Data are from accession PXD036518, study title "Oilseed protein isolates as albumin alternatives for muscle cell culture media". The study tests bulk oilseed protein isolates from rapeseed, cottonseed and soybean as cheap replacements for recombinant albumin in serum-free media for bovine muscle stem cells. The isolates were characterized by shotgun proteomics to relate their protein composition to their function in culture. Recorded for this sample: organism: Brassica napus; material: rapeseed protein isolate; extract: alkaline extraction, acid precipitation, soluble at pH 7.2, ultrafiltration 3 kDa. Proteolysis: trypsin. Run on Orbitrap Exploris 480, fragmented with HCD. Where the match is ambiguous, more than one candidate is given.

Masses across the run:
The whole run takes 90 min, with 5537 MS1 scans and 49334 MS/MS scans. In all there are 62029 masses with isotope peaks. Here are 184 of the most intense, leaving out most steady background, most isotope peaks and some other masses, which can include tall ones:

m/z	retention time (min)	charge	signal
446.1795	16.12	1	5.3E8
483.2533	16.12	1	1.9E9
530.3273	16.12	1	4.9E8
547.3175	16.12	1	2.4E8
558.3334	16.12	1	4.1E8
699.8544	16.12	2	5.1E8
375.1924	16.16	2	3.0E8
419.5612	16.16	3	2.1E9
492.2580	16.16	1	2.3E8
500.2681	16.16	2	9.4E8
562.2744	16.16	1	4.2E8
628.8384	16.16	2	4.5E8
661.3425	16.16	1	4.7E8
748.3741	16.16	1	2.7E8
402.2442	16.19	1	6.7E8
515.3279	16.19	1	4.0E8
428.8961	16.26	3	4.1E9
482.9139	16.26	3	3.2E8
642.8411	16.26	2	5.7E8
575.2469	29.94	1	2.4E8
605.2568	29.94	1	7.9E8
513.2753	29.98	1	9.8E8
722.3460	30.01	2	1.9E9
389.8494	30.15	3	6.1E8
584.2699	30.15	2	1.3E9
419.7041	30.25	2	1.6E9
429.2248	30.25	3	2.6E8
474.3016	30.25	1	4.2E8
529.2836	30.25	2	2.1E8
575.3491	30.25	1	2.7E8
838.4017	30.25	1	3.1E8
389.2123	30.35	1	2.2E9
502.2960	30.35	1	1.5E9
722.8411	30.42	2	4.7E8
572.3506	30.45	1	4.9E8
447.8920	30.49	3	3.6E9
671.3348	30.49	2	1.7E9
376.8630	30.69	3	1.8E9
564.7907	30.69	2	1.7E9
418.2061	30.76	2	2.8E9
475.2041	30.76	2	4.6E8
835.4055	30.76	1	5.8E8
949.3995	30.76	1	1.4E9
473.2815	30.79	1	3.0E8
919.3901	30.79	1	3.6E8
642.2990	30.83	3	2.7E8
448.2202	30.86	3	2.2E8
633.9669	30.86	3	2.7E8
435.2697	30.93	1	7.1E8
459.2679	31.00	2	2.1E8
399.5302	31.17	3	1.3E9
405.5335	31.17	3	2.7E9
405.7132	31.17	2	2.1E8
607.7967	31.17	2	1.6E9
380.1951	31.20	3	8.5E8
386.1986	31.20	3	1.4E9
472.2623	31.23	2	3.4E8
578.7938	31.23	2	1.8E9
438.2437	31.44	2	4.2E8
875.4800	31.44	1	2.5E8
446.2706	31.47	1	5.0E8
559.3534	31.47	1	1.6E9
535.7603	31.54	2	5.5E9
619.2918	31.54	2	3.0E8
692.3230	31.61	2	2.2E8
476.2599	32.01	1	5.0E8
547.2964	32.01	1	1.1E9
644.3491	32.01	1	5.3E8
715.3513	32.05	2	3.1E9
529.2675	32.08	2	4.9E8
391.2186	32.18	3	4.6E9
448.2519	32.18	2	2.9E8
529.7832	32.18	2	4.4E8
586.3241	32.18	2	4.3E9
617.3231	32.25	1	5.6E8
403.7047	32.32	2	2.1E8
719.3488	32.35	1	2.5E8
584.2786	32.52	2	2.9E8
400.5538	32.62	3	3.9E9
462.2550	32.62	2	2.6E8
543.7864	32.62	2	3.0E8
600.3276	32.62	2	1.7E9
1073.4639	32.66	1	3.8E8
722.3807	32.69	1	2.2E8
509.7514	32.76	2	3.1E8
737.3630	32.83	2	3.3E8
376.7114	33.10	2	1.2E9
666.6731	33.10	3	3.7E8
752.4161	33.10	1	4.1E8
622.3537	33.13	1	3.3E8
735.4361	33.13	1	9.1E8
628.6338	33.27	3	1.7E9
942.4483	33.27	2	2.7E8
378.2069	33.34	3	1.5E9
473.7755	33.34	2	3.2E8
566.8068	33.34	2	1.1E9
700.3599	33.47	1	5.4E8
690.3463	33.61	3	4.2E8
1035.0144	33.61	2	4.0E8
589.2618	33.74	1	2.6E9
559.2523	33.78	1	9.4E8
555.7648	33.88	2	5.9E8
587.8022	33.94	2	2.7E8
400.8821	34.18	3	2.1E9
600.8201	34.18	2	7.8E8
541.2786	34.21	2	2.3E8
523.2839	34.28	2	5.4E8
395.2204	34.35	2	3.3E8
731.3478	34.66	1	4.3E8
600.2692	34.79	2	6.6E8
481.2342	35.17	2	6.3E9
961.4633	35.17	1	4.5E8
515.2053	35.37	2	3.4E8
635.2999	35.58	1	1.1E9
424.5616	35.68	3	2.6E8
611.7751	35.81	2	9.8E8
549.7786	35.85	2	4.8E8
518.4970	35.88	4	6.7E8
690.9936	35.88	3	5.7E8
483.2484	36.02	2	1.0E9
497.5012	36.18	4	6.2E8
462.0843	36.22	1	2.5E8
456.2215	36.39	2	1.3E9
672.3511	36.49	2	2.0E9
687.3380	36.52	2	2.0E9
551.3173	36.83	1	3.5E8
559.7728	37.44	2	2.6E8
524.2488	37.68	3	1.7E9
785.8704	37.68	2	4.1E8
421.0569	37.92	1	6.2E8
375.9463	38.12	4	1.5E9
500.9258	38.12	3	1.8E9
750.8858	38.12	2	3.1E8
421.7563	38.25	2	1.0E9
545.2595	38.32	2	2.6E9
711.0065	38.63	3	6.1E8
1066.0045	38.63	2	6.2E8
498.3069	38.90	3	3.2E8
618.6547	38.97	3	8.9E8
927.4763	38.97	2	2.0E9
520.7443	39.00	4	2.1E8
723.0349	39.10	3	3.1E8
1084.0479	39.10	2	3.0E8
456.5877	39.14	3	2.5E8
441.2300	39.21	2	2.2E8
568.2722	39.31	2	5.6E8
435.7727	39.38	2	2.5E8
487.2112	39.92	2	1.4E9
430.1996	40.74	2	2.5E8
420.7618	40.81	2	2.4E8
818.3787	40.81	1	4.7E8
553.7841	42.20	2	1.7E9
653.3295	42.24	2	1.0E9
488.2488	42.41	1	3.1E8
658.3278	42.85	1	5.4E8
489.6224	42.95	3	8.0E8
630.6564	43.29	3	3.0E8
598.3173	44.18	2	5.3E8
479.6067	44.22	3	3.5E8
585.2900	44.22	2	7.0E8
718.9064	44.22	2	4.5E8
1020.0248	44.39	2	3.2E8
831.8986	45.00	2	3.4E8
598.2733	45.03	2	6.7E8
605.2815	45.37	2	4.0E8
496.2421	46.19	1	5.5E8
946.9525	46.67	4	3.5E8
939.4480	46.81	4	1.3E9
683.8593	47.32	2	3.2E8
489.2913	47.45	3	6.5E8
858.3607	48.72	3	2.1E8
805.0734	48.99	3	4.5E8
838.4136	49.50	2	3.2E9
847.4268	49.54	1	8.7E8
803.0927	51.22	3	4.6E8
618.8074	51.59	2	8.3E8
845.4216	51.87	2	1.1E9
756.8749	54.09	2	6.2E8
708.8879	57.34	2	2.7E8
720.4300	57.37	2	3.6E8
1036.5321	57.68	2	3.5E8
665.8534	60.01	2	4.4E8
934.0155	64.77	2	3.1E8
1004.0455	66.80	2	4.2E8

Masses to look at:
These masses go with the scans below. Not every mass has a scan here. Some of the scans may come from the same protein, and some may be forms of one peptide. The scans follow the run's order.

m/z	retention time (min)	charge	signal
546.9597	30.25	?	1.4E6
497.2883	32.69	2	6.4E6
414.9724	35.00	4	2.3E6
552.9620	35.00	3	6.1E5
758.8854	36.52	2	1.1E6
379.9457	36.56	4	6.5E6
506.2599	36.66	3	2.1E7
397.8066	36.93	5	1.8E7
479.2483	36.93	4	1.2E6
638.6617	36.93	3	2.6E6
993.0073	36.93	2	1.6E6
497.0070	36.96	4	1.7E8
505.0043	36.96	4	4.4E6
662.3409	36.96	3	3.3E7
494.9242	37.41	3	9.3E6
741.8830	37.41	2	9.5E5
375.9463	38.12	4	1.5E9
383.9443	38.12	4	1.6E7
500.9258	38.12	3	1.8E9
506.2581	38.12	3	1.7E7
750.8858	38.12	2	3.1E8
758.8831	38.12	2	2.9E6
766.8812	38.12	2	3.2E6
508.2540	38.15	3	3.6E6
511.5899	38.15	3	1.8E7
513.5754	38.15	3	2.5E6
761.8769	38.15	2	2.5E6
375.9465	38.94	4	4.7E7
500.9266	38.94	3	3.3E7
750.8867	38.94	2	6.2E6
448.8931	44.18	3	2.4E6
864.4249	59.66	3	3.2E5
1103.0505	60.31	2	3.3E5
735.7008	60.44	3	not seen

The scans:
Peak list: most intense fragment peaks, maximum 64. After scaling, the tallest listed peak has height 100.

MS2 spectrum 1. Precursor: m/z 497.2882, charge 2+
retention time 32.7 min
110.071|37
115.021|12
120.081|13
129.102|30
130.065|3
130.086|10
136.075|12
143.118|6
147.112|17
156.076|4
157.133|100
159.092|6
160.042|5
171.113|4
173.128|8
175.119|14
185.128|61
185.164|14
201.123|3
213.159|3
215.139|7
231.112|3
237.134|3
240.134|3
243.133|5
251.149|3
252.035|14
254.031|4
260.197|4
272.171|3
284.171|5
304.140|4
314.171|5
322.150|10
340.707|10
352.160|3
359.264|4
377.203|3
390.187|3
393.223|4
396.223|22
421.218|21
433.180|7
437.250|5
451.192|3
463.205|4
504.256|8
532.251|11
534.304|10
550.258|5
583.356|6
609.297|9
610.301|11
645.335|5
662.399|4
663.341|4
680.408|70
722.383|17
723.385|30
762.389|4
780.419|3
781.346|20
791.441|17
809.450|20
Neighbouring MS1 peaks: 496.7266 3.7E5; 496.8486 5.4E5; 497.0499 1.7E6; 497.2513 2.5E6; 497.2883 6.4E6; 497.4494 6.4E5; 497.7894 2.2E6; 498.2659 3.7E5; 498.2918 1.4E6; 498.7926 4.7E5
Peaks accounted for: 147.112: y1, 260.197: y2, 359.264: y3, 583.356: y5, 680.408: y6, 340.707: y6(2+), 809.450: y7, 185.128: b2, 314.171: b3, 129.102: y1-H2O, 130.086: y1-NH3, 662.399: y6-H2O, 791.441: y7-H2O, 396.223: y7-H2O(2+), 157.133: a2, 185.164: internal VL-CO, 213.159: internal VL, 215.139: internal LE-CO, 237.134: internal HV, 243.133: internal LE, 304.140: internal PSH-H2O, 322.150: internal PSH, 421.218: internal PSHV, 437.250: internal SHVL, 451.192: internal EPSH, 534.304: internal PSHVL, 110.071: imm(H)
Ranked matches:
  ALEPSHVLK (99%)

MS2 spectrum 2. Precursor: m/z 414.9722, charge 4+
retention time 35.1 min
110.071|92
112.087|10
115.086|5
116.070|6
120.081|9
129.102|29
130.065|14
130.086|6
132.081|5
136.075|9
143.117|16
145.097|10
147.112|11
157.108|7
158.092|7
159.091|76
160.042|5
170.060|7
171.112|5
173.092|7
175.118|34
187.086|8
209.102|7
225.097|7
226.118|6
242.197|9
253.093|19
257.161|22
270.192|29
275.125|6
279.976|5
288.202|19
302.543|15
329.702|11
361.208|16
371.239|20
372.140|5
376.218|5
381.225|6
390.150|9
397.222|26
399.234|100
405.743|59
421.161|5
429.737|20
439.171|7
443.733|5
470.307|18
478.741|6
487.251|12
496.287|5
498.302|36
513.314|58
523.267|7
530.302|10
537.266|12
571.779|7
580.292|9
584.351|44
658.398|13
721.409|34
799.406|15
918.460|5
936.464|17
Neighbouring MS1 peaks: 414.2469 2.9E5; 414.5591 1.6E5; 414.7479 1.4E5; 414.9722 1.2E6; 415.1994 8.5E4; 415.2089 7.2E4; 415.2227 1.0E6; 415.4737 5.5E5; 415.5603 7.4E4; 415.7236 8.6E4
Peaks accounted for: 175.118: y1, 288.202: y2, 513.314: y4, 257.161: y4(2+), 584.351: y5, 721.409: y6, 361.208: y6(2+), 429.737: y7(2+), 487.251: y8(2+), 580.292: y9(2+), 270.192: b2, 399.234: b3, 498.302: b4, 799.406: b6, 936.464: b7, 537.266: b8(2+), 157.108: y1-H2O, 158.092: y1-NH3, 496.287: y4-NH3, 478.741: y8-NH3(2+), 571.779: y9-NH3(2+), 381.225: b3-H2O, 918.460: b7-H2O, 242.197: a2, 371.239: a3, 470.307: a4, 209.102: internal HA, 225.097: internal DH-CO, 226.118: internal PQ, 253.093: internal DH, 275.125: internal HH, 390.150: internal DHH, 439.171: internal WDH, 110.071: imm(H), 112.087: imm(R-NH3), 159.091: imm(W)
Ranked matches:
  RIEVWDHHAPQLR (99%)

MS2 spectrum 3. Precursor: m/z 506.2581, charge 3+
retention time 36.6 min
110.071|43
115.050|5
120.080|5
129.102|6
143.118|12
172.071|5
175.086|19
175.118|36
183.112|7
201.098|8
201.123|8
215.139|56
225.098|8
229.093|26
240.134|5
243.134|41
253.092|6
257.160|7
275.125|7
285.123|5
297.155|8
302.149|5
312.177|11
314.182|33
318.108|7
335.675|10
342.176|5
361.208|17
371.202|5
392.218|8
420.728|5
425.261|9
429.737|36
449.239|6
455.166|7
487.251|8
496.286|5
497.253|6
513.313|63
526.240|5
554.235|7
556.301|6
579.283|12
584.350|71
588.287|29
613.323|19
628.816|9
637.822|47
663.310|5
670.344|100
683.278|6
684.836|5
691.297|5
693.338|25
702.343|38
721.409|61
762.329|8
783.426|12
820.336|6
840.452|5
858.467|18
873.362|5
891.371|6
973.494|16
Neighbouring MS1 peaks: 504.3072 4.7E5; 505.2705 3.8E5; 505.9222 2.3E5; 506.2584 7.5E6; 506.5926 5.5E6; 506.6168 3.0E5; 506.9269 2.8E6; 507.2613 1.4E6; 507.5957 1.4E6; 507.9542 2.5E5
Against scan 2, this peptide measures about 140.11 Da lighter. Recurring here: that scan's y1, y4, y4(2+), y5, y6, y6(2+), y7(2+) and y8(2+).
Peaks accounted for: 175.118: y1, 513.313: y4, 257.160: y4(2+), 584.350: y5, 721.409: y6, 361.208: y6(2+), 858.467: y7, 429.737: y7(2+), 973.494: y8, 487.251: y8(2+), 588.287: y9(2+), 637.822: y10(2+), 702.343: y11(2+), 243.134: b2, 496.286: y4-NH3, 579.283: y9-H2O(2+), 628.816: y10-H2O(2+), 693.338: y11-H2O(2+), 663.310: b11-NH3(2+), 215.139: a2, 225.098: internal DH-CO, 253.092: internal DH, 275.125: internal HH, 297.155: internal APQ, 302.149: internal VW[Oxidation], 318.108: internal W[Oxidation]D, 455.166: internal W[Oxidation]DH, 554.235: internal VW[Oxidation]DH, 110.071: imm(H)
Ranked matches:
  IEVW[Oxidation]DHHAPQLR (90%)

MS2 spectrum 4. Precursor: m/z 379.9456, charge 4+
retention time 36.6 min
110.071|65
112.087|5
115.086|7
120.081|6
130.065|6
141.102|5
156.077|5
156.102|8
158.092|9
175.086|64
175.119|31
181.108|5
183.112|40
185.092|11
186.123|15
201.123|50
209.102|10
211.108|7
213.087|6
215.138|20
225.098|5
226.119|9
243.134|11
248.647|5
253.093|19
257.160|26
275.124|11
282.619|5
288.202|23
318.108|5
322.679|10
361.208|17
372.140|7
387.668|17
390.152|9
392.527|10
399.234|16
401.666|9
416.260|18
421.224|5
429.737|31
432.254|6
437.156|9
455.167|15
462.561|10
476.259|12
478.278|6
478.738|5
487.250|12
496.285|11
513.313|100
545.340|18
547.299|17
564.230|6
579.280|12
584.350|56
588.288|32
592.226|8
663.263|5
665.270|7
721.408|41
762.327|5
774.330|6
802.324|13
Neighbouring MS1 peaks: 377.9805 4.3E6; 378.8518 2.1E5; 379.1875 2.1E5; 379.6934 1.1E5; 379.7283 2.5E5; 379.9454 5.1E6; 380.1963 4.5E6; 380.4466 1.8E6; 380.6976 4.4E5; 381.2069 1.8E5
The same neutral mass as scan 3, in a different charge state and at about the same time. Recurring here: scan 3's y4, y4(2+), y5, y6, y6(2+), y7(2+), y8(2+) and y9(2+).
Peaks accounted for: 175.119: y1, 288.202: y2, 416.260: y3, 513.313: y4, 257.160: y4(2+), 584.350: y5, 721.408: y6, 361.208: y6(2+), 429.737: y7(2+), 487.250: y8(2+), 588.288: y9(2+), 392.527: y9(3+), 243.134: b2, 158.092: y1-NH3, 399.234: y3-NH3, 496.285: y4-NH3, 248.647: y4-NH3(2+), 421.224: y7-NH3(2+), 478.738: y8-NH3(2+), 579.280: y9-H2O(2+), 215.138: a2, 181.108: internal HA-CO, 209.102: internal HA, 225.098: internal DH-CO, 226.119: internal PQ, 253.093: internal DH, 275.124: internal HH, 318.108: internal W[Oxidation]D, 390.152: internal DHH, 455.167: internal W[Oxidation]DH, 592.226: internal W[Oxidation]DHH, 110.071: imm(H), 112.087: imm(R-NH3)
Ranked matches:
  IEVW[Oxidation]DHHAPQLR (90%)

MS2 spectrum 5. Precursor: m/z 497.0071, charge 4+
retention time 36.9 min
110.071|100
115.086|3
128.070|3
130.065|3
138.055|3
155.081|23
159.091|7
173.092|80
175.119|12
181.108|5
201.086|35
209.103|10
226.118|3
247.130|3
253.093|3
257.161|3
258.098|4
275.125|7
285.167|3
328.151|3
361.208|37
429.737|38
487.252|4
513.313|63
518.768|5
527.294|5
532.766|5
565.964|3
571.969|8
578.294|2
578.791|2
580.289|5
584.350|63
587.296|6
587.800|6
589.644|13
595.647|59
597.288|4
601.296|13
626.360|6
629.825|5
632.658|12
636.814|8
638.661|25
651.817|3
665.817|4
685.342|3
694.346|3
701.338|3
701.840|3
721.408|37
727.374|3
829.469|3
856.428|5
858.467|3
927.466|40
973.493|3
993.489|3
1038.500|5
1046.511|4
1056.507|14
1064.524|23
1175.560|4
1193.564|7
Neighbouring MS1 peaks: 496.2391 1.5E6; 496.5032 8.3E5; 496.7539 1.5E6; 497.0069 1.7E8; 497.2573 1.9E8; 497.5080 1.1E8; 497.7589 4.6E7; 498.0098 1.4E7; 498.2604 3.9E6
Compared with scan 2, the neutral mass is about 328.14 Da heavier. Recurring here: that scan's y4, y4(2+), y5, y6, y6(2+), y7(2+), y8(2+) and y9(2+). Moved by the same mass, divided by the ion's charge: that scan's b3 to 727.374 (b7 here), b8(2+) to 701.338 (b12(2+) here).
Peaks accounted for: 175.119: y1, 513.313: y4, 257.161: y4(2+), 584.350: y5, 721.408: y6, 361.208: y6(2+), 858.467: y7, 429.737: y7(2+), 973.493: y8, 487.252: y8(2+), 580.289: y9(2+), 629.825: y10(2+), 694.346: y11(2+), 571.969: y14(3+), 595.647: y15(3+), 638.661: y16(3+), 201.086: b2, 727.374: b7, 701.338: b12(2+), 685.342: y11-H2O(2+), 173.092: a2, 181.108: internal HA-CO, 209.103: internal HA, 226.118: internal PQ, 247.130: internal HH-CO, 253.093: internal DH, 275.125: internal HH, 285.167: internal AGR, 110.071: imm(H), 159.091: imm(W), 701.840: b12(2+) M+1
Ranked matches:
  AEAGRIEVWDHHAPQLR (99%)

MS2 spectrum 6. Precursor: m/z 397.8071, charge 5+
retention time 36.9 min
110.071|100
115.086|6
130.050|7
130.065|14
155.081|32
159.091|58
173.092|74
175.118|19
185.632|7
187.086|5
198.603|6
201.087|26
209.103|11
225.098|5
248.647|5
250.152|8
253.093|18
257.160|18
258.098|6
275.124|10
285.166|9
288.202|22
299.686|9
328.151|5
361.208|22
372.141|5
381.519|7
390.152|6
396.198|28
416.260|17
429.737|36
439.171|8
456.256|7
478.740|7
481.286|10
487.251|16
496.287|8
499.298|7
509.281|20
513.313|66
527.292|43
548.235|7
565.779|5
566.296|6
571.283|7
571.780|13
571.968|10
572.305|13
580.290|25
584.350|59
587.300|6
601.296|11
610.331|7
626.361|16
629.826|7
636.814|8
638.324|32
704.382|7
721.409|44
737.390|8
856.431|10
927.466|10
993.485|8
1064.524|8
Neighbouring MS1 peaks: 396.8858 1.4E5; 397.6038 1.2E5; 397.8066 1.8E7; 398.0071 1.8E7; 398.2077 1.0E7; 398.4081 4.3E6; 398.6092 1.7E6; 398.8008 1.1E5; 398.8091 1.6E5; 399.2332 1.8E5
The same neutral mass as scan 5, at another charge and at about the same time. The peaks in common include scan 5's y5, y6, y6(2+), y7(2+), y8(2+), y9(2+), y10(2+) and y14(3+).
Peaks accounted for: 175.118: y1, 288.202: y2, 416.260: y3, 513.313: y4, 257.160: y4(2+), 584.350: y5, 721.409: y6, 361.208: y6(2+), 429.737: y7(2+), 487.251: y8(2+), 580.290: y9(2+), 629.826: y10(2+), 571.968: y14(3+), 201.087: b2, 496.287: y4-NH3, 248.647: y4-NH3(2+), 704.382: y6-NH3, 478.740: y8-NH3(2+), 571.283: y9-H2O(2+), 571.780: y9-NH3(2+), 173.092: a2, 209.103: internal HA, 225.098: internal DH-CO, 253.093: internal DH, 275.124: internal HH, 285.166: internal AGR, 390.152: internal DHH, 439.171: internal WDH, 456.256: internal GRIE, 110.071: imm(H), 159.091: imm(W), 572.305: y14(3+) M+1
Ranked matches:
  AEAGRIEVWDHHAPQLR (99%)

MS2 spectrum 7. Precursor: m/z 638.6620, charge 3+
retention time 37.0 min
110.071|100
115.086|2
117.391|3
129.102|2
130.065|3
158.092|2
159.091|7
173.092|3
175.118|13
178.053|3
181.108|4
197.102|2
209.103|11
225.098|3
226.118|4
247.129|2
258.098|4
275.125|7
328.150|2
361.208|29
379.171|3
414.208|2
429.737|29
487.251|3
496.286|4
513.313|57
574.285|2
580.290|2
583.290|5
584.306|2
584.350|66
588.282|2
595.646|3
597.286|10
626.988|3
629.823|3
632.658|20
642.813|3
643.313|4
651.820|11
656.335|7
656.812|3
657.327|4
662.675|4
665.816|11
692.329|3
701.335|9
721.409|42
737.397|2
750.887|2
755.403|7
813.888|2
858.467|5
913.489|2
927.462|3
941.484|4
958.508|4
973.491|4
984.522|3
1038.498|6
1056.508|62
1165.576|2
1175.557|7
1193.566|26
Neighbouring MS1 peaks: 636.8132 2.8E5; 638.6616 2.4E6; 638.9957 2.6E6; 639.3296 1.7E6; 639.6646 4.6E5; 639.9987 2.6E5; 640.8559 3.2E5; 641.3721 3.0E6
Against scan 6, the neutral mass is about 71.03 Da lighter. The two peak together, so the shorter may have broken off the longer in the ion source. Recurring here: scan 6's y4, y5, y6, y6(2+), y7(2+), y8(2+), y9(2+) and y10(2+).
Peaks accounted for: 175.118: y1, 513.313: y4, 584.350: y5, 721.409: y6, 361.208: y6(2+), 858.467: y7, 429.737: y7(2+), 973.491: y8, 487.251: y8(2+), 580.290: y9(2+), 629.823: y10(2+), 750.887: y12(2+), 595.646: y15(3+), 414.208: b4, 656.335: b6, 755.403: b7, 941.484: b8, 1056.508: b9, 1193.566: b10, 597.286: b10(2+), 665.816: b11(2+), 701.335: b12(2+), 813.888: b14(2+), 158.092: y1-NH3, 496.286: y4-NH3, 737.397: b7-H2O, 1038.498: b9-H2O, 1175.557: b10-H2O, 588.282: b10-H2O(2+), 656.812: b11-H2O(2+), 692.329: b12-H2O(2+), 173.092: a2, 913.489: a8, 1165.576: a10, 632.658: prec-H2O(3+), 181.108: internal HA-CO, 209.103: internal HA, 226.118: internal PQ, 247.129: internal HH-CO, 275.125: internal HH, 110.071: imm(H), 159.091: imm(W)
Ranked matches:
  EAGRIEVWDHHAPQLR (99%)

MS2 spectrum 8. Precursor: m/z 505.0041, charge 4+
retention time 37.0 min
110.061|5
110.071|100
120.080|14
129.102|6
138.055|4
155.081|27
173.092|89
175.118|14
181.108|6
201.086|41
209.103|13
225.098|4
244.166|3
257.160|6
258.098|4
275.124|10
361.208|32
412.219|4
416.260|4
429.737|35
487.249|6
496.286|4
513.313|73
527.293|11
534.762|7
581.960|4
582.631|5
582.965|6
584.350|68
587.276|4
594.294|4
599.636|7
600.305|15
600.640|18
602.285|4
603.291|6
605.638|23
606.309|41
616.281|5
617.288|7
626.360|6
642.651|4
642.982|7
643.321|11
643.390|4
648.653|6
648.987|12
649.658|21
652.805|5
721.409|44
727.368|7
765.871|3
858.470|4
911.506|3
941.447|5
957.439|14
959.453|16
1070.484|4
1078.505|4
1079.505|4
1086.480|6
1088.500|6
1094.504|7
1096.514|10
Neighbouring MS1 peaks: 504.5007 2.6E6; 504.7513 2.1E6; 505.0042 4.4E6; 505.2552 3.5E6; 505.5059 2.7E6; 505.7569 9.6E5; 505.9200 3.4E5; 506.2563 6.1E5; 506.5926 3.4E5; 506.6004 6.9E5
Compared with scan 5, the neutral mass is about 31.99 Da heavier. Shared peaks include that scan's y4, y4(2+), y5, y6, y6(2+), y7, y7(2+) and y8(2+). Moved by the same mass, divided by the ion's charge: that scan's y14(3+) to 582.631, y15(3+) to 606.309.
Peaks accounted for: 175.118: y1, 416.260: y3, 513.313: y4, 257.160: y4(2+), 584.350: y5, 721.409: y6, 361.208: y6(2+), 858.470: y7, 429.737: y7(2+), 487.249: y8(2+), 582.631: y14(3+), 606.309: y15(3+), 201.086: b2, 727.368: b7, 496.286: y4-NH3, 587.276: y9-H2O(2+), 173.092: a2, 181.108: internal HA-CO, 209.103: internal HA, 275.124: internal HH, 110.071: imm(H), 582.965: y14(3+) M+1
Ranked matches:
  AEAGRIEVW[Dioxidation]DHHAPQLR (85%)

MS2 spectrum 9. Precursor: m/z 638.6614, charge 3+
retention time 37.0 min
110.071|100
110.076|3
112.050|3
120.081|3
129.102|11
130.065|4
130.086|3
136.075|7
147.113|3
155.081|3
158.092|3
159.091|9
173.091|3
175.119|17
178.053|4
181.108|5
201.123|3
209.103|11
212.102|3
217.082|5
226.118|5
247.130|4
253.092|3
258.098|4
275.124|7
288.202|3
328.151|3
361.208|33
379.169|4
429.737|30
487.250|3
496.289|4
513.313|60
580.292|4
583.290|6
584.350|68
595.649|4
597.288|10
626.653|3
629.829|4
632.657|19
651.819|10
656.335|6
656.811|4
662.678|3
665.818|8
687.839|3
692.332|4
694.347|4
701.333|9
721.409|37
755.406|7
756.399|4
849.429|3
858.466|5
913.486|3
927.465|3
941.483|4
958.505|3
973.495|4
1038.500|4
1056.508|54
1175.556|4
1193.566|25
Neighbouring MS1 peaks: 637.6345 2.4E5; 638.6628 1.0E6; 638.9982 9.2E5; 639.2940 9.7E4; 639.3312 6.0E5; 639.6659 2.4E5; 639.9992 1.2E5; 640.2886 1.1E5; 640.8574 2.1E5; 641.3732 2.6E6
The same precursor as scan 7 and at about the same time. Recurring here: that scan's y6(2+), y7, y7(2+), y8, y8(2+), y9(2+), y10(2+) and y15(3+).
Peaks accounted for: 175.119: y1, 288.202: y2, 513.313: y4, 584.350: y5, 721.409: y6, 361.208: y6(2+), 858.466: y7, 429.737: y7(2+), 973.495: y8, 487.250: y8(2+), 580.292: y9(2+), 629.829: y10(2+), 694.347: y11(2+), 595.649: y15(3+), 656.335: b6, 755.406: b7, 941.483: b8, 1056.508: b9, 1193.566: b10, 597.288: b10(2+), 665.818: b11(2+), 701.333: b12(2+), 158.092: y1-NH3, 496.289: y4-NH3, 1038.500: b9-H2O, 1175.556: b10-H2O, 656.811: b11-H2O(2+), 692.332: b12-H2O(2+), 173.091: a2, 913.486: a8, 632.657: prec-H2O(3+), 181.108: internal HA-CO, 209.103: internal HA, 226.118: internal PQ, 247.130: internal HH-CO, 253.092: internal DH, 275.124: internal HH, 110.071: imm(H), 159.091: imm(W)
Ranked matches:
  EAGRIEVWDHHAPQLR (99%)

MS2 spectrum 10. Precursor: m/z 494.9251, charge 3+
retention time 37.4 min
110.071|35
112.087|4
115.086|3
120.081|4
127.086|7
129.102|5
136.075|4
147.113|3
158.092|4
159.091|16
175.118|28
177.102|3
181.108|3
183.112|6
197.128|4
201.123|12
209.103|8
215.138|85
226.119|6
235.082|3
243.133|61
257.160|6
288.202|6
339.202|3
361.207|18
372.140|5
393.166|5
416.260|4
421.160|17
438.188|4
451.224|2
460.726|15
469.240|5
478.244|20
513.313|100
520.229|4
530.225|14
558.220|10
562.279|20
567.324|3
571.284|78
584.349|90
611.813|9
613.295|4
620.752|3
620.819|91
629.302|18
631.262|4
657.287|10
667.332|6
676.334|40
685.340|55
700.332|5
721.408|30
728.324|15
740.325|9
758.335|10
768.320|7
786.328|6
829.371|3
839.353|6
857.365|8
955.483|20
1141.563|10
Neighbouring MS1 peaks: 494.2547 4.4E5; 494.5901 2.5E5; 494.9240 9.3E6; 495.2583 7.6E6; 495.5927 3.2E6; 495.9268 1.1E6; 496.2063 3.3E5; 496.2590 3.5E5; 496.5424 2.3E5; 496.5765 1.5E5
Against scan 3, this peptide measures about 34.00 Da lighter. Recurring here: scan 3's b2, y1, y4, y4(2+), y5, y6 and y6(2+). Moved by the same mass, divided by the ion's charge: scan 3's y9(2+) to 571.284, y10(2+) to 620.819, y11(2+) to 685.340.
Peaks accounted for: 175.118: y1, 288.202: y2, 416.260: y3, 513.313: y4, 257.160: y4(2+), 584.349: y5, 721.408: y6, 361.207: y6(2+), 955.483: y8, 478.244: y8(2+), 1141.563: y9, 571.284: y9(2+), 620.819: y10(2+), 685.340: y11(2+), 243.133: b2, 158.092: y1-NH3, 567.324: y5-NH3, 469.240: y8-H2O(2+), 562.279: y9-H2O(2+), 611.813: y10-H2O(2+), 676.334: y11-H2O(2+), 215.138: a2, 181.108: internal HA-CO, 209.103: internal HA, 226.119: internal PQ, 235.082: internal D[Dehydrated]H, 339.202: internal PQL, 372.140: internal D[Dehydrated]HH, 421.160: internal WD[Dehydrated]H, 520.229: internal VWD[Dehydrated]H, 558.220: internal WD[Dehydrated]HH, 110.071: imm(H), 112.087: imm(R-NH3), 159.091: imm(W)
Ranked matches:
  IEVWD[Dehydrated]HHAPQLR (90%)

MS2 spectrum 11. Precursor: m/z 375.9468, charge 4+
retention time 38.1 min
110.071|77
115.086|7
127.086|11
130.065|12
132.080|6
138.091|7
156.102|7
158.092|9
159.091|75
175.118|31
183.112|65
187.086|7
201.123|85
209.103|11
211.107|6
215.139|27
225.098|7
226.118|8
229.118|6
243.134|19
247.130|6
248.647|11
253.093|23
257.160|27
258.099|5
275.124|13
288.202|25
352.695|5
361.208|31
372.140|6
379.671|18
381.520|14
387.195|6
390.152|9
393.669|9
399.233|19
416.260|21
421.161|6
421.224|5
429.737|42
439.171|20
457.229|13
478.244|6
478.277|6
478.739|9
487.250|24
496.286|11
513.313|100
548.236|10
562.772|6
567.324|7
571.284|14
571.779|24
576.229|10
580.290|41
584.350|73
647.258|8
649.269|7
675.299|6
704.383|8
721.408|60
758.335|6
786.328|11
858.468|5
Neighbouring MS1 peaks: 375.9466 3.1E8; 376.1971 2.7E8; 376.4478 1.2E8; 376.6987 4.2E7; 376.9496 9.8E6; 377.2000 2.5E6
Compared with scan 3, this peptide measures about 15.99 Da lighter. The peaks in common include scan 3's y4, y4(2+), y5, y6, y6(2+), y7, y7(2+) and y8(2+). Shifted by that mass, divided by the ion's charge: that scan's y9(2+) to 580.290.
Peaks accounted for: 175.118: y1, 288.202: y2, 416.260: y3, 513.313: y4, 257.160: y4(2+), 584.350: y5, 721.408: y6, 361.208: y6(2+), 858.468: y7, 429.737: y7(2+), 487.250: y8(2+), 580.290: y9(2+), 387.195: y9(3+), 243.134: b2, 158.092: y1-NH3, 399.233: y3-NH3, 496.286: y4-NH3, 248.647: y4-NH3(2+), 567.324: y5-NH3, 704.383: y6-NH3, 352.695: y6-NH3(2+), 421.224: y7-NH3(2+), 478.244: y8-H2O(2+), 478.739: y8-NH3(2+), 571.284: y9-H2O(2+), 571.779: y9-NH3(2+), 215.139: a2, 201.123: internal EV-CO, 209.103: internal HA, 211.107: internal EV-H2O, 225.098: internal DH-CO, 226.118: internal PQ, 229.118: internal EV, 247.130: internal HH-CO, 253.093: internal DH, 275.124: internal HH, 390.152: internal DHH, 439.171: internal WDH, 576.229: internal WDHH, 110.071: imm(H), 159.091: imm(W)
Ranked matches:
  IEVWDHHAPQLR (99%)

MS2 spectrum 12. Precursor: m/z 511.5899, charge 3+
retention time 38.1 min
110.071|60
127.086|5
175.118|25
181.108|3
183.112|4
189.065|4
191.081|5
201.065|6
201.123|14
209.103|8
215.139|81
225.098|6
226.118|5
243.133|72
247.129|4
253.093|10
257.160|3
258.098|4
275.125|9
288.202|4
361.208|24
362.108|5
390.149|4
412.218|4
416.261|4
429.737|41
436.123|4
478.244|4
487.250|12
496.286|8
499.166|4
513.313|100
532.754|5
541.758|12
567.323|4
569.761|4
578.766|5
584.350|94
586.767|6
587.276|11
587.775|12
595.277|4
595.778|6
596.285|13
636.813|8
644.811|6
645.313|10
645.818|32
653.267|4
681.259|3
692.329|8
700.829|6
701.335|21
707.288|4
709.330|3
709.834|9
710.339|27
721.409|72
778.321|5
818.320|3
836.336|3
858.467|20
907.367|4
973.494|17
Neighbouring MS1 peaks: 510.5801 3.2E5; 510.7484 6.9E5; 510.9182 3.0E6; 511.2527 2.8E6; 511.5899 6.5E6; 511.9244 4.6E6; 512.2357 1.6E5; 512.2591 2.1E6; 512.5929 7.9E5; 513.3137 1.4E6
Against scan 11, this peptide measures about 31.99 Da heavier. The peaks in common include that scan's y4, y4(2+), y5, y6, y6(2+), y7, y7(2+) and y8(2+). Shifted by that mass, divided by the ion's charge: scan 11's y9(2+) to 596.285.
Peaks accounted for: 175.118: y1, 288.202: y2, 416.261: y3, 513.313: y4, 257.160: y4(2+), 584.350: y5, 721.409: y6, 361.208: y6(2+), 858.467: y7, 429.737: y7(2+), 973.494: y8, 487.250: y8(2+), 596.285: y9(2+), 645.818: y10(2+), 710.339: y11(2+), 243.133: b2, 496.286: y4-NH3, 567.323: y5-NH3, 478.244: y8-H2O(2+), 587.276: y9-H2O(2+), 587.775: y9-NH3(2+), 636.813: y10-H2O(2+), 701.335: y11-H2O(2+), 215.139: a2, 181.108: internal HA-CO, 209.103: internal HA, 225.098: internal DH-CO, 226.118: internal PQ, 247.129: internal HH-CO, 253.093: internal DH, 275.125: internal HH, 390.149: internal DHH, 110.071: imm(H)
Ranked matches:
  IEVW[Dioxidation]DHHAPQLR (90%)

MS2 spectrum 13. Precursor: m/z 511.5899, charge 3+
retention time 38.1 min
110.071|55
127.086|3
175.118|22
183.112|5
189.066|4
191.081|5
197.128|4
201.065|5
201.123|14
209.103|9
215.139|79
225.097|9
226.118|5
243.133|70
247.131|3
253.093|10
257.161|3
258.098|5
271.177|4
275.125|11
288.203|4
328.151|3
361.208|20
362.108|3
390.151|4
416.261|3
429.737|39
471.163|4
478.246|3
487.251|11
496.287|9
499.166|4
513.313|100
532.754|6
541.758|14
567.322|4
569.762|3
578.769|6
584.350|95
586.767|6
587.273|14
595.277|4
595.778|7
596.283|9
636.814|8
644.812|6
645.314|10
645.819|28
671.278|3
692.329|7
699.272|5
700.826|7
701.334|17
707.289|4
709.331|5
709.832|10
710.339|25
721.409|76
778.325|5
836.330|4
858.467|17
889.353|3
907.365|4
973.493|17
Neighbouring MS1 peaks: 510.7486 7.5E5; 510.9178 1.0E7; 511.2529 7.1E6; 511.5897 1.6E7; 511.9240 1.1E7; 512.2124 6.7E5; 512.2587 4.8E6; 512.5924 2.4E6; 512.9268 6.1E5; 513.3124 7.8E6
Same precursor as scan 12 and at about the same time. Shared peaks include that scan's y6(2+), y7, y7(2+), y8, y8(2+), y9(2+), y10(2+) and y11(2+).
Peaks accounted for: 175.118: y1, 288.203: y2, 416.261: y3, 513.313: y4, 257.161: y4(2+), 584.350: y5, 721.409: y6, 361.208: y6(2+), 858.467: y7, 429.737: y7(2+), 973.493: y8, 487.251: y8(2+), 596.283: y9(2+), 645.819: y10(2+), 710.339: y11(2+), 243.133: b2, 271.177: y2-NH3, 496.287: y4-NH3, 567.322: y5-NH3, 478.246: y8-H2O(2+), 636.814: y10-H2O(2+), 701.334: y11-H2O(2+), 215.139: a2, 209.103: internal HA, 225.097: internal DH-CO, 226.118: internal PQ, 247.131: internal HH-CO, 253.093: internal DH, 275.125: internal HH, 390.151: internal DHH, 471.163: internal W[Dioxidation]DH, 110.071: imm(H)
Ranked matches:
  IEVW[Dioxidation]DHHAPQLR (90%)

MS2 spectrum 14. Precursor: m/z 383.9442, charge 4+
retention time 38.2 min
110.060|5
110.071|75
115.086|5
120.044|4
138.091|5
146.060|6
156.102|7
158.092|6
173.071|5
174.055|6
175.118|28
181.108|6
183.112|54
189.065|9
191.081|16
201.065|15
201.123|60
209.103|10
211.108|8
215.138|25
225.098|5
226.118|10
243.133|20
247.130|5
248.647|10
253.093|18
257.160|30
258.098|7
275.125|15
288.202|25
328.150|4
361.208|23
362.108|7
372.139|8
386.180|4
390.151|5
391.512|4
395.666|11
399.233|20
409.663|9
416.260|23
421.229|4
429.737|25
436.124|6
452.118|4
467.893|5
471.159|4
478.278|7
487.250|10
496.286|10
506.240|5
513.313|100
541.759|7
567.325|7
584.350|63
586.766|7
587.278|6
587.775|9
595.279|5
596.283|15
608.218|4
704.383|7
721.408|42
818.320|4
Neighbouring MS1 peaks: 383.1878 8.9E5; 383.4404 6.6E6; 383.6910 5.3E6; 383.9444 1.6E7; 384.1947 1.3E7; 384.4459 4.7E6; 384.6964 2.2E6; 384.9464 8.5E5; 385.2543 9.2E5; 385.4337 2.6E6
Same neutral mass as scan 12, at another charge and at about the same time. Recurring here: scan 12's y4, y4(2+), y5, y6, y6(2+), y7(2+), y8(2+) and y9(2+).
Peaks accounted for: 175.118: y1, 288.202: y2, 416.260: y3, 513.313: y4, 257.160: y4(2+), 584.350: y5, 721.408: y6, 361.208: y6(2+), 429.737: y7(2+), 487.250: y8(2+), 596.283: y9(2+), 243.133: b2, 158.092: y1-NH3, 399.233: y3-NH3, 496.286: y4-NH3, 248.647: y4-NH3(2+), 567.325: y5-NH3, 704.383: y6-NH3, 587.278: y9-H2O(2+), 587.775: y9-NH3(2+), 215.138: a2, 181.108: internal HA-CO, 209.103: internal HA, 225.098: internal DH-CO, 226.118: internal PQ, 247.130: internal HH-CO, 253.093: internal DH, 275.125: internal HH, 390.151: internal DHH, 471.159: internal W[Dioxidation]DH, 608.218: internal W[Dioxidation]DHH, 110.071: imm(H)
Ranked matches:
  IEVW[Dioxidation]DHHAPQLR (90%)

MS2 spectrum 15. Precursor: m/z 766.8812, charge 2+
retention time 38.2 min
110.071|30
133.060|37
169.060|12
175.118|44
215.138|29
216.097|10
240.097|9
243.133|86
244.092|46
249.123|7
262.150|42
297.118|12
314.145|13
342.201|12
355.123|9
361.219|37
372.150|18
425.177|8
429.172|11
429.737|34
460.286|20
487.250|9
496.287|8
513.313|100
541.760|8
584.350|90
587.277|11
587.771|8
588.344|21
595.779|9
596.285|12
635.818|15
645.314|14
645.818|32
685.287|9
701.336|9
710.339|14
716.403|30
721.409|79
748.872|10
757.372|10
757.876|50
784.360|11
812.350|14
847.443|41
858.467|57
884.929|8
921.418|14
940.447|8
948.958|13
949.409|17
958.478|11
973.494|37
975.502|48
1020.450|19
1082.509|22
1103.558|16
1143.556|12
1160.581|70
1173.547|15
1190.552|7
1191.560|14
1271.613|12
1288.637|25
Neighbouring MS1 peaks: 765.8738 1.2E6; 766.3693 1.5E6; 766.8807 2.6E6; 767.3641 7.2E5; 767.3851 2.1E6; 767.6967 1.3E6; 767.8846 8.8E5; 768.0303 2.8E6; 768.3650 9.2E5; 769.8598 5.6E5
Same neutral mass as scan 12, in a different charge state and at about the same time. Recurring here: that scan's y6, y7, y7(2+), y8, y8(2+), y9(2+), y10(2+) and y11(2+).
Peaks accounted for: 175.118: y1, 513.313: y4, 584.350: y5, 721.409: y6, 858.467: y7, 429.737: y7(2+), 973.494: y8, 487.250: y8(2+), 1191.560: y9, 596.285: y9(2+), 645.818: y10(2+), 710.339: y11(2+), 243.133: b2, 342.201: b3, 812.350: b6, 949.409: b7, 1020.450: b8, 496.287: y4-NH3, 1173.547: y9-H2O, 587.277: y9-H2O(2+), 587.771: y9-NH3(2+), 701.336: y11-H2O(2+), 215.138: a2, 784.360: a6, 921.418: a7, 757.876: prec-H2O(2+), 110.071: imm(H)
Ranked matches:
  IEVW[Dioxidation]DHHAPQLR (90%)

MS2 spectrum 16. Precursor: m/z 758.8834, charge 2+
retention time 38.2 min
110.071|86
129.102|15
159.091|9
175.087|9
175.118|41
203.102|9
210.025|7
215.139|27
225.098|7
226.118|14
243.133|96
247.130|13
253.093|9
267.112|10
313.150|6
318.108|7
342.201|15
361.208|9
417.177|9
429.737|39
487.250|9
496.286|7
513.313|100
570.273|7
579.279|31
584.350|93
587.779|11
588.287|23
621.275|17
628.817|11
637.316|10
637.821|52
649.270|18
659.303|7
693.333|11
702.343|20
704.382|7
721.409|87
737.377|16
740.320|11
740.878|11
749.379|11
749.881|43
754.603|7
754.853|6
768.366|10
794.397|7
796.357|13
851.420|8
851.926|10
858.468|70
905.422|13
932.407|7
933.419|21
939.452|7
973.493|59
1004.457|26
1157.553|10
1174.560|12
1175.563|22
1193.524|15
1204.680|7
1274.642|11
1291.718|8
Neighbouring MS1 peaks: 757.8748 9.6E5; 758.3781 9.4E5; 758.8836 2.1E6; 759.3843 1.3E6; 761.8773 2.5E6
The same neutral mass as scan 3, at another charge, but 2 min later. Shared peaks include scan 3's y6(2+), y7, y7(2+), y8, y8(2+), y9(2+), y10(2+) and y11(2+).
Peaks accounted for: 175.118: y1, 513.313: y4, 584.350: y5, 721.409: y6, 361.208: y6(2+), 858.468: y7, 429.737: y7(2+), 973.493: y8, 487.250: y8(2+), 1175.563: y9, 588.287: y9(2+), 1274.642: y10, 637.821: y10(2+), 702.343: y11(2+), 243.133: b2, 342.201: b3, 659.303: b5, 796.357: b6, 933.419: b7, 1004.457: b8, 496.286: y4-NH3, 704.382: y6-NH3, 1157.553: y9-H2O, 579.279: y9-H2O(2+), 628.817: y10-H2O(2+), 693.333: y11-H2O(2+), 215.139: a2, 768.366: a6, 905.422: a7, 749.881: prec-H2O(2+), 225.098: internal DH-CO, 226.118: internal PQ, 253.093: internal DH, 318.108: internal W[Oxidation]D, 417.177: internal VW[Oxidation]D, 110.071: imm(H), 159.091: imm(W)
Ranked matches:
  IEVW[Oxidation]DHHAPQLR (90%)

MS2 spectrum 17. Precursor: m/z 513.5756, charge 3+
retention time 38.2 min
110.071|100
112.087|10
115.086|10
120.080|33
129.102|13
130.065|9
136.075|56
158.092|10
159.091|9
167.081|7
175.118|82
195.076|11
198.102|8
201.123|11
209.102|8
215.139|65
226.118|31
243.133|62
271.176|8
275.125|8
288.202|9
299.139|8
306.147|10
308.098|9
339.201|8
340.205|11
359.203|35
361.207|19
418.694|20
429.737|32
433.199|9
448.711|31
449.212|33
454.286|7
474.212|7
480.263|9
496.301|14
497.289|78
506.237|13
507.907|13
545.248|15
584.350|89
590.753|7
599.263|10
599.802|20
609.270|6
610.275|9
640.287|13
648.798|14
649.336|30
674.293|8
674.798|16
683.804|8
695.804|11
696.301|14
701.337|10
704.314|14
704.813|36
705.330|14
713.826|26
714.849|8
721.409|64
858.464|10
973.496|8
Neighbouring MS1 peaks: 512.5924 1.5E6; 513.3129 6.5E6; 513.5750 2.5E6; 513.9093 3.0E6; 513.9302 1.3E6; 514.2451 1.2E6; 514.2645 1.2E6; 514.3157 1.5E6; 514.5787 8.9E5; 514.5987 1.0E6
Compared with scan 11, this peptide measures about 37.95 Da heavier. Shared peaks include that scan's b2, y1, y2, y5, y6, y6(2+), y7 and y7(2+). Moved by the same mass, divided by the ion's charge: scan 11's y9(2+) to 599.263.
Peaks accounted for: 175.118: y1, 288.202: y2, 584.350: y5, 721.409: y6, 361.207: y6(2+), 858.464: y7, 429.737: y7(2+), 599.263: y9(2+), 648.798: y10(2+), 243.133: b2, 158.092: y1-NH3, 271.176: y2-NH3, 590.753: y9-NH3(2+), 640.287: y10-NH3(2+), 704.314: y11-H2O(2+), 674.293: b11-NH3(2+), 215.139: a2, 209.102: internal HA, 226.118: internal PQ, 275.125: internal HH, 339.201: internal PQL, 110.071: imm(H), 112.087: imm(R-NH3), 159.091: imm(W)
Ranked matches:
  IEVWDHHAPQLR with a calcium ion in place of two protons (+37.947 Da); the site is not settled (90%)

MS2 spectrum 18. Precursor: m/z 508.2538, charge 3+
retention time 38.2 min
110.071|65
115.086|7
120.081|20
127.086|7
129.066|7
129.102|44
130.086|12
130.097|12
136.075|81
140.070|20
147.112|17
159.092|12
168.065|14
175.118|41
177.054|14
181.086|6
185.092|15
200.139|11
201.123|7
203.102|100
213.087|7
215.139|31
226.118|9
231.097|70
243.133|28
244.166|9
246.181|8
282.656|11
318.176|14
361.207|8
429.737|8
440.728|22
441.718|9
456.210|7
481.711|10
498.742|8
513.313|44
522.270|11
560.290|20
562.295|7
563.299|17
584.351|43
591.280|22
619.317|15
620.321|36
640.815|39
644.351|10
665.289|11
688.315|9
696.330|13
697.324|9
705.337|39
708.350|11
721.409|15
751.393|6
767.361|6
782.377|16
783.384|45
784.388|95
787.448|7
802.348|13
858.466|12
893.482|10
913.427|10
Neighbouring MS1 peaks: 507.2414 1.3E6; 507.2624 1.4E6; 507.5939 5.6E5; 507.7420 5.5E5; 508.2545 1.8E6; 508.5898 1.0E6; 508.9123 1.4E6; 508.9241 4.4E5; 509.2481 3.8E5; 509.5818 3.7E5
Relative to scan 11, this peptide measures about 21.98 Da heavier. Recurring here: that scan's b2, y1, y4, y5, y6, y6(2+), y7 and y7(2+). Moved by the same mass, divided by the ion's charge: that scan's y9(2+) to 591.280.
Peaks accounted for: 175.118: y1, 513.313: y4, 584.351: y5, 721.409: y6, 361.207: y6(2+), 858.466: y7, 429.737: y7(2+), 591.280: y9(2+), 640.815: y10(2+), 705.337: y11(2+), 243.133: b2, 665.289: b5, 802.348: b6, 696.330: y11-H2O(2+), 215.139: a2, 110.071: imm(H), 159.092: imm(W)
Ranked matches:
  IEVWDHHAPQLR, carrying a sodium ion in place of a proton (+21.982 Da) at an undetermined site (90%)

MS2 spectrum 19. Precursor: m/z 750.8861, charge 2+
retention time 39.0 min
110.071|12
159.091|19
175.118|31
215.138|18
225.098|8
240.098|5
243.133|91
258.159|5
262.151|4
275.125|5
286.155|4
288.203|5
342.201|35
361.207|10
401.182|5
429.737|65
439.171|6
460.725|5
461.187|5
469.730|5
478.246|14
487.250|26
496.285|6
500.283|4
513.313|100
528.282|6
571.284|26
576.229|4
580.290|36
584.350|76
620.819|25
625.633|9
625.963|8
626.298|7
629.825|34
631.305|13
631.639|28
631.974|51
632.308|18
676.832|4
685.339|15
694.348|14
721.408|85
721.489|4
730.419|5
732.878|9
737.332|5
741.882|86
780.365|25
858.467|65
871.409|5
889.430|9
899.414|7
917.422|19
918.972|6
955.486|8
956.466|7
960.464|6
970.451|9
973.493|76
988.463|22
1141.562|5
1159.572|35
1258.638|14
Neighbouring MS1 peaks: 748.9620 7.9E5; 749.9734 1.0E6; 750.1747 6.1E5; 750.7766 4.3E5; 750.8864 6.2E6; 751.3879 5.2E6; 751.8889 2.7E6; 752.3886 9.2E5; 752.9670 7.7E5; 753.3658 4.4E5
The same neutral mass as scan 11, at another charge. Shared peaks include that scan's y4, y5, y6, y6(2+), y7, y7(2+), y8(2+) and y9(2+).
Peaks accounted for: 175.118: y1, 288.203: y2, 513.313: y4, 584.350: y5, 721.408: y6, 361.207: y6(2+), 858.467: y7, 429.737: y7(2+), 973.493: y8, 487.250: y8(2+), 1159.572: y9, 580.290: y9(2+), 1258.638: y10, 629.825: y10(2+), 694.348: y11(2+), 243.133: b2, 342.201: b3, 528.282: b4, 780.365: b6, 917.422: b7, 988.463: b8, 496.285: y4-NH3, 955.486: y8-H2O, 956.466: y8-NH3, 478.246: y8-H2O(2+), 1141.562: y9-H2O, 571.284: y9-H2O(2+), 620.819: y10-H2O(2+), 685.339: y11-H2O(2+), 899.414: b7-H2O, 970.451: b8-H2O, 215.138: a2, 500.283: a4, 889.430: a7, 960.464: a8, 741.882: prec-H2O(2+), 258.159: internal VW-CO, 275.125: internal HH, 286.155: internal VW, 401.182: internal VWD, 439.171: internal WDH, 461.187: internal DHHA, 576.229: internal WDHH, 110.071: imm(H), 159.091: imm(W)
Ranked matches:
  IEVWDHHAPQLR (99%)

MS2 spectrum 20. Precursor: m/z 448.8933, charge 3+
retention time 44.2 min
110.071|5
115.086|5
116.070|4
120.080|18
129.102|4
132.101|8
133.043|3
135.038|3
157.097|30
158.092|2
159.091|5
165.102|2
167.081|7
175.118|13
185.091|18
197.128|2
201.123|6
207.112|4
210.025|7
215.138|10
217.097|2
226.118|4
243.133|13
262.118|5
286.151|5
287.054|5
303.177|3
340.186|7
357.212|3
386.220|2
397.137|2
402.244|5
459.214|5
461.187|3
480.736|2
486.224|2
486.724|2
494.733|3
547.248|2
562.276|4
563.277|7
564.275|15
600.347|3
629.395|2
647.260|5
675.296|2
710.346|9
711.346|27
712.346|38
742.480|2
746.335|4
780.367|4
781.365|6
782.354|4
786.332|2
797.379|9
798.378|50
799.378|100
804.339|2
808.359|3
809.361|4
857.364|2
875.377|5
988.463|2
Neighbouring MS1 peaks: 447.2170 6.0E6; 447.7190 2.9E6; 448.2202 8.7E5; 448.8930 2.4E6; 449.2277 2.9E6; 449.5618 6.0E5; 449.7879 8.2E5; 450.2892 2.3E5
Against scan 19, the neutral mass is about 156.10 Da lighter. The peaks in common include scan 19's b2, b6 and b8. Shifted by that mass: scan 19's y2 to 132.101 (y1 here), y4 to 357.212 (y3 here).
Peaks accounted for: 132.101: y1, 357.212: y3, 243.133: b2, 780.367: b6, 459.214: b7(2+), 988.463: b8, 494.733: b8(2+), 340.186: y3-NH3, 799.378: y7-H2O, 215.138: a2, 461.187: internal DHHA, 110.071: imm(H), 159.091: imm(W)
Ranked matches:
  IEVWDHHAPQL (95%)

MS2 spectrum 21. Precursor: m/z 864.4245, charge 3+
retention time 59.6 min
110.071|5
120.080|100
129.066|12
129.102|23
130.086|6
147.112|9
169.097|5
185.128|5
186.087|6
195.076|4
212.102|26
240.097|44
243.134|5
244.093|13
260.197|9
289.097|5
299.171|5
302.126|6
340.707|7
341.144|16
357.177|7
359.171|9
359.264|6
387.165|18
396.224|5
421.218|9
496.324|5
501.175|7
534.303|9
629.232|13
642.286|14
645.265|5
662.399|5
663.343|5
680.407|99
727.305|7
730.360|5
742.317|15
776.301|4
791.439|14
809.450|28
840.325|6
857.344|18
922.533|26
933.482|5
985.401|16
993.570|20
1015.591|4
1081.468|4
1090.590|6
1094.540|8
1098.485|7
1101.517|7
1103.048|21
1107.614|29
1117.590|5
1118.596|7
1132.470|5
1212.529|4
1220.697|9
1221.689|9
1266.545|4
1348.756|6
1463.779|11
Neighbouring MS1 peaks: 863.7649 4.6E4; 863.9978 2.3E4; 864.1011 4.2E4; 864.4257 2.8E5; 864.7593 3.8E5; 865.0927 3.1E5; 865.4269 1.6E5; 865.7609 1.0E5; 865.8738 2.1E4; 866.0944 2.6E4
Relative to scan 1, this peptide measures about 1597.69 Da heavier. Shared peaks include scan 1's y1, y2, y3, y6, y6(2+) and y7.
Peaks accounted for: 147.112: y1, 260.197: y2, 359.264: y3, 496.324: y4, 680.407: y6, 340.707: y6(2+), 809.450: y7, 922.533: y8, 993.570: y9, 1107.614: y10, 1220.697: y11, 1348.756: y12, 1463.779: y13, 1103.048: y19(2+), 240.097: b2, 387.165: b3, 727.305: b6, 129.102: y1-H2O, 130.086: y1-NH3, 662.399: y6-H2O, 791.439: y7-H2O, 396.224: y7-H2O(2+), 1090.590: y10-NH3, 1094.540: y19-NH3(2+), 212.102: a2, 359.171: a3, 185.128: internal AL, 186.087: internal NA, 243.134: internal LE, 244.093: internal NE, 289.097: internal C[Carbamidomethyl]Q, 299.171: internal LNA, 341.144: internal PNE, 357.177: internal QLD, 421.218: internal PSHV, 501.175: internal PNEC[Carbamidomethyl], 534.303: internal PSHVL, 629.232: internal PNEC[Carbamidomethyl]Q, 742.317: internal PNEC[Carbamidomethyl]QL, 110.071: imm(H), 120.080: imm(F)
Ranked matches:
  [Gln->pyro-Glu]-QQFPNEC[Carbamidomethyl]QLDQLNALEPSHVLK (99%)

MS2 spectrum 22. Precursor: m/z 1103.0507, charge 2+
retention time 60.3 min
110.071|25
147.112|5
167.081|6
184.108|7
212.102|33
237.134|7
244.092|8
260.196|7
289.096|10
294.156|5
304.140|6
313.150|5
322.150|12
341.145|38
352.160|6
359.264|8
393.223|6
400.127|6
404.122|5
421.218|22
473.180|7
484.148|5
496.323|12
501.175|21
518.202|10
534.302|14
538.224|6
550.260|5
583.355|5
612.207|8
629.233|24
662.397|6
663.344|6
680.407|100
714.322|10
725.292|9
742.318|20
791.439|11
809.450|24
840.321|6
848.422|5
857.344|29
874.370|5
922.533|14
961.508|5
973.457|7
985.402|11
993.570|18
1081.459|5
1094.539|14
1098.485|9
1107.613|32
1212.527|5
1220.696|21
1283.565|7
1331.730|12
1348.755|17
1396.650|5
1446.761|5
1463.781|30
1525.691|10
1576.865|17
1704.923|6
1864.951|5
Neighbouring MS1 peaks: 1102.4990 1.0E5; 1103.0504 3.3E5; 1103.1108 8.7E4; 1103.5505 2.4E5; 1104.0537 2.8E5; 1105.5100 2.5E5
Relative to scan 1, this peptide measures about 1211.52 Da heavier. Recurring here: that scan's y1, y2, y3, y5, y6 and y7. Shifted by that mass: that scan's b2 to 1396.650 (b12 here), b3 to 1525.691 (b13 here).
Peaks accounted for: 147.112: y1, 260.196: y2, 359.264: y3, 496.323: y4, 583.355: y5, 680.407: y6, 809.450: y7, 922.533: y8, 993.570: y9, 1107.613: y10, 1220.696: y11, 1348.755: y12, 1463.781: y13, 1576.865: y14, 1704.923: y15, 1864.951: y16, 212.102: b2, 341.145: b3, 501.175: b4, 629.233: b5, 742.318: b6, 857.344: b7, 985.402: b8, 1098.485: b9, 1212.527: b10, 1283.565: b11, 1396.650: b12, 1525.691: b13, 973.457: b17(2+), 662.397: y6-H2O, 791.439: y7-H2O, 1331.730: y12-NH3, 1446.761: y13-NH3, 484.148: b4-NH3, 612.207: b5-NH3, 725.292: b6-NH3, 840.321: b7-NH3, 1081.459: b9-NH3, 184.108: a2, 313.150: a3, 473.180: a4, 714.322: a6, 1094.539: prec-NH3(2+), 237.134: internal HV, 244.092: internal NE, 289.096: internal C[Carbamidomethyl]Q, 304.140: internal PSH-H2O, 322.150: internal PSH, 404.122: internal NEC[Carbamidomethyl], 421.218: internal PSHV, 534.302: internal PSHVL, 110.071: imm(H)
Ranked matches:
  PNEC[Carbamidomethyl]QLDQLNALEPSHVLK (99%)

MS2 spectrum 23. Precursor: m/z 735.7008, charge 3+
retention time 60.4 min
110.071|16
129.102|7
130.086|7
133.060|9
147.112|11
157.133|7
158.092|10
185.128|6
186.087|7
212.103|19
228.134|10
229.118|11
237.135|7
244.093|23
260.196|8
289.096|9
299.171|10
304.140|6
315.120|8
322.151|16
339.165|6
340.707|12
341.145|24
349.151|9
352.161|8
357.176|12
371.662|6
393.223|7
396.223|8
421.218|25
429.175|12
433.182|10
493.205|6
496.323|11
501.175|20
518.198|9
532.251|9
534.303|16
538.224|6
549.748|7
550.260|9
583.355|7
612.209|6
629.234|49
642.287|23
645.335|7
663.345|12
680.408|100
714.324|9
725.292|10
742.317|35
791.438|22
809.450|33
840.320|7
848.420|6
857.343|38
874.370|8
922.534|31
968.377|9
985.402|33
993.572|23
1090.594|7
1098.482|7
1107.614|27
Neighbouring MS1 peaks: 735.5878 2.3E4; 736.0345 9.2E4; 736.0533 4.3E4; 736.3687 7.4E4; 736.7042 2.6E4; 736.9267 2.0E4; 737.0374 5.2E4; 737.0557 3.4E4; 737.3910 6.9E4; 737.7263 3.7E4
Same neutral mass as scan 22, at another charge and at about the same time. Recurring here: that scan's y2, y4, y5, y6, y7, y8, y9 and y10.
Peaks accounted for: 147.112: y1, 260.196: y2, 496.323: y4, 583.355: y5, 680.408: y6, 340.707: y6(2+), 809.450: y7, 922.534: y8, 993.572: y9, 1107.614: y10, 212.103: b2, 341.145: b3, 501.175: b4, 629.234: b5, 742.317: b6, 857.343: b7, 985.402: b8, 1098.482: b9, 129.102: y1-H2O, 130.086: y1-NH3, 791.438: y7-H2O, 396.223: y7-H2O(2+), 1090.594: y10-NH3, 612.209: b5-NH3, 725.292: b6-NH3, 840.320: b7-NH3, 968.377: b8-NH3, 714.324: a6, 157.133: internal AL-CO, 158.092: internal NA-CO, 185.128: internal AL, 186.087: internal NA, 228.134: internal LN, 229.118: internal LD, 237.135: internal HV, 244.093: internal NE, 289.096: internal C[Carbamidomethyl]Q, 299.171: internal LNA, 304.140: internal PSH-H2O, 322.151: internal PSH, 357.176: internal QLD, 421.218: internal PSHV, 534.303: internal PSHVL, 110.071: imm(H)
Ranked matches:
  PNEC[Carbamidomethyl]QLDQLNALEPSHVLK (99%)

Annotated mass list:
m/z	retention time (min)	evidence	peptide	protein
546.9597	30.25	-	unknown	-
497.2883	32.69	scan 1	ALEPSHVLK	CRUA (or a close relative)
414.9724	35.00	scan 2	RIEVWDHHAPQLR	CRUA (or a close relative)
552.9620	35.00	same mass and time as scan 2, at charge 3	RIEVWDHHAPQLR	CRUA (or a close relative)
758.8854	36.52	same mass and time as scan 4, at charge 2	IEVW[Oxidation]DHHAPQLR	CRUA (or a close relative)
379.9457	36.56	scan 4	IEVW[Oxidation]DHHAPQLR	CRUA (or a close relative)
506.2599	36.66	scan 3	IEVW[Oxidation]DHHAPQLR	CRUA (or a close relative)
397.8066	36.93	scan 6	AEAGRIEVWDHHAPQLR	CRUA (or a close relative)
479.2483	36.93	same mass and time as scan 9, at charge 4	EAGRIEVWDHHAPQLR	CRUA (or a close relative)
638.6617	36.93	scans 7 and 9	EAGRIEVWDHHAPQLR	CRUA (or a close relative)
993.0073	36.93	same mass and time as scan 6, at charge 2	AEAGRIEVWDHHAPQLR	CRUA (or a close relative)
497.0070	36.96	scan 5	AEAGRIEVWDHHAPQLR	CRUA (or a close relative)
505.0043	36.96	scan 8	AEAGRIEVW[Dioxidation]DHHAPQLR	CRUA (or a close relative)
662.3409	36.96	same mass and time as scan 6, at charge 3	AEAGRIEVWDHHAPQLR	CRUA (or a close relative)
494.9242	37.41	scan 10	IEVWD[Dehydrated]HHAPQLR	CRUA (or a close relative)
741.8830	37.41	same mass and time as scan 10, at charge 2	IEVWD[Dehydrated]HHAPQLR	CRUA (or a close relative)
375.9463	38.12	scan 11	IEVWDHHAPQLR	CRUA (or a close relative)
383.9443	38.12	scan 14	IEVW[Dioxidation]DHHAPQLR	CRUA (or a close relative)
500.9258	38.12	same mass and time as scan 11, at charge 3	IEVWDHHAPQLR	CRUA (or a close relative)
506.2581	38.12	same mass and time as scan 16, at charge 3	IEVW[Oxidation]DHHAPQLR	CRUA (or a close relative)
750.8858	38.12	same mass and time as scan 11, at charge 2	IEVWDHHAPQLR	CRUA (or a close relative)
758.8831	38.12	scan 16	IEVW[Oxidation]DHHAPQLR	CRUA (or a close relative)
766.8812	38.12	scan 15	IEVW[Dioxidation]DHHAPQLR	CRUA (or a close relative)
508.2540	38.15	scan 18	IEVWDHHAPQLR + a sodium ion in place of a proton (+21.982 Da) (site open)	CRUA (or a close relative)
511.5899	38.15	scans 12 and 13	IEVW[Dioxidation]DHHAPQLR	CRUA (or a close relative)
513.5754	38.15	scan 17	IEVWDHHAPQLR and a calcium ion in place of two protons (+37.947 Da), position not fixed by the fragments	CRUA (or a close relative)
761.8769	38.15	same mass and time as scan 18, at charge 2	IEVWDHHAPQLR with a sodium ion in place of a proton (+21.982 Da); the site is not settled	CRUA (or a close relative)
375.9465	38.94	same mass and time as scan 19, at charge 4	IEVWDHHAPQLR	CRUA (or a close relative)
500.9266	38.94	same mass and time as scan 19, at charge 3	IEVWDHHAPQLR	CRUA (or a close relative)
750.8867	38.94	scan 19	IEVWDHHAPQLR	CRUA (or a close relative)
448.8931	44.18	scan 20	IEVWDHHAPQL	CRUA (or a close relative)
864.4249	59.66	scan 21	[Gln->pyro-Glu]-QQFPNEC[Carbamidomethyl]QLDQLNALEPSHVLK	CRUA (or a close relative)
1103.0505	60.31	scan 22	PNEC[Carbamidomethyl]QLDQLNALEPSHVLK	CRUA (or a close relative)
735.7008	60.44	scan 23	PNEC[Carbamidomethyl]QLDQLNALEPSHVLK	CRUA (or a close relative)

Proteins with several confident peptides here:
- Scans 1, 2, 3, 4, 5, 6, 7, 8, 9, 10, 11, 12, 13, 14, 15, 16, 17, 18, 19, 20, 21, 22 and 23: 8 peptides of Cruciferin (CRUA, P11090). These scans cover residues 24-62 of its 488 residues. Each could also come from a close relative.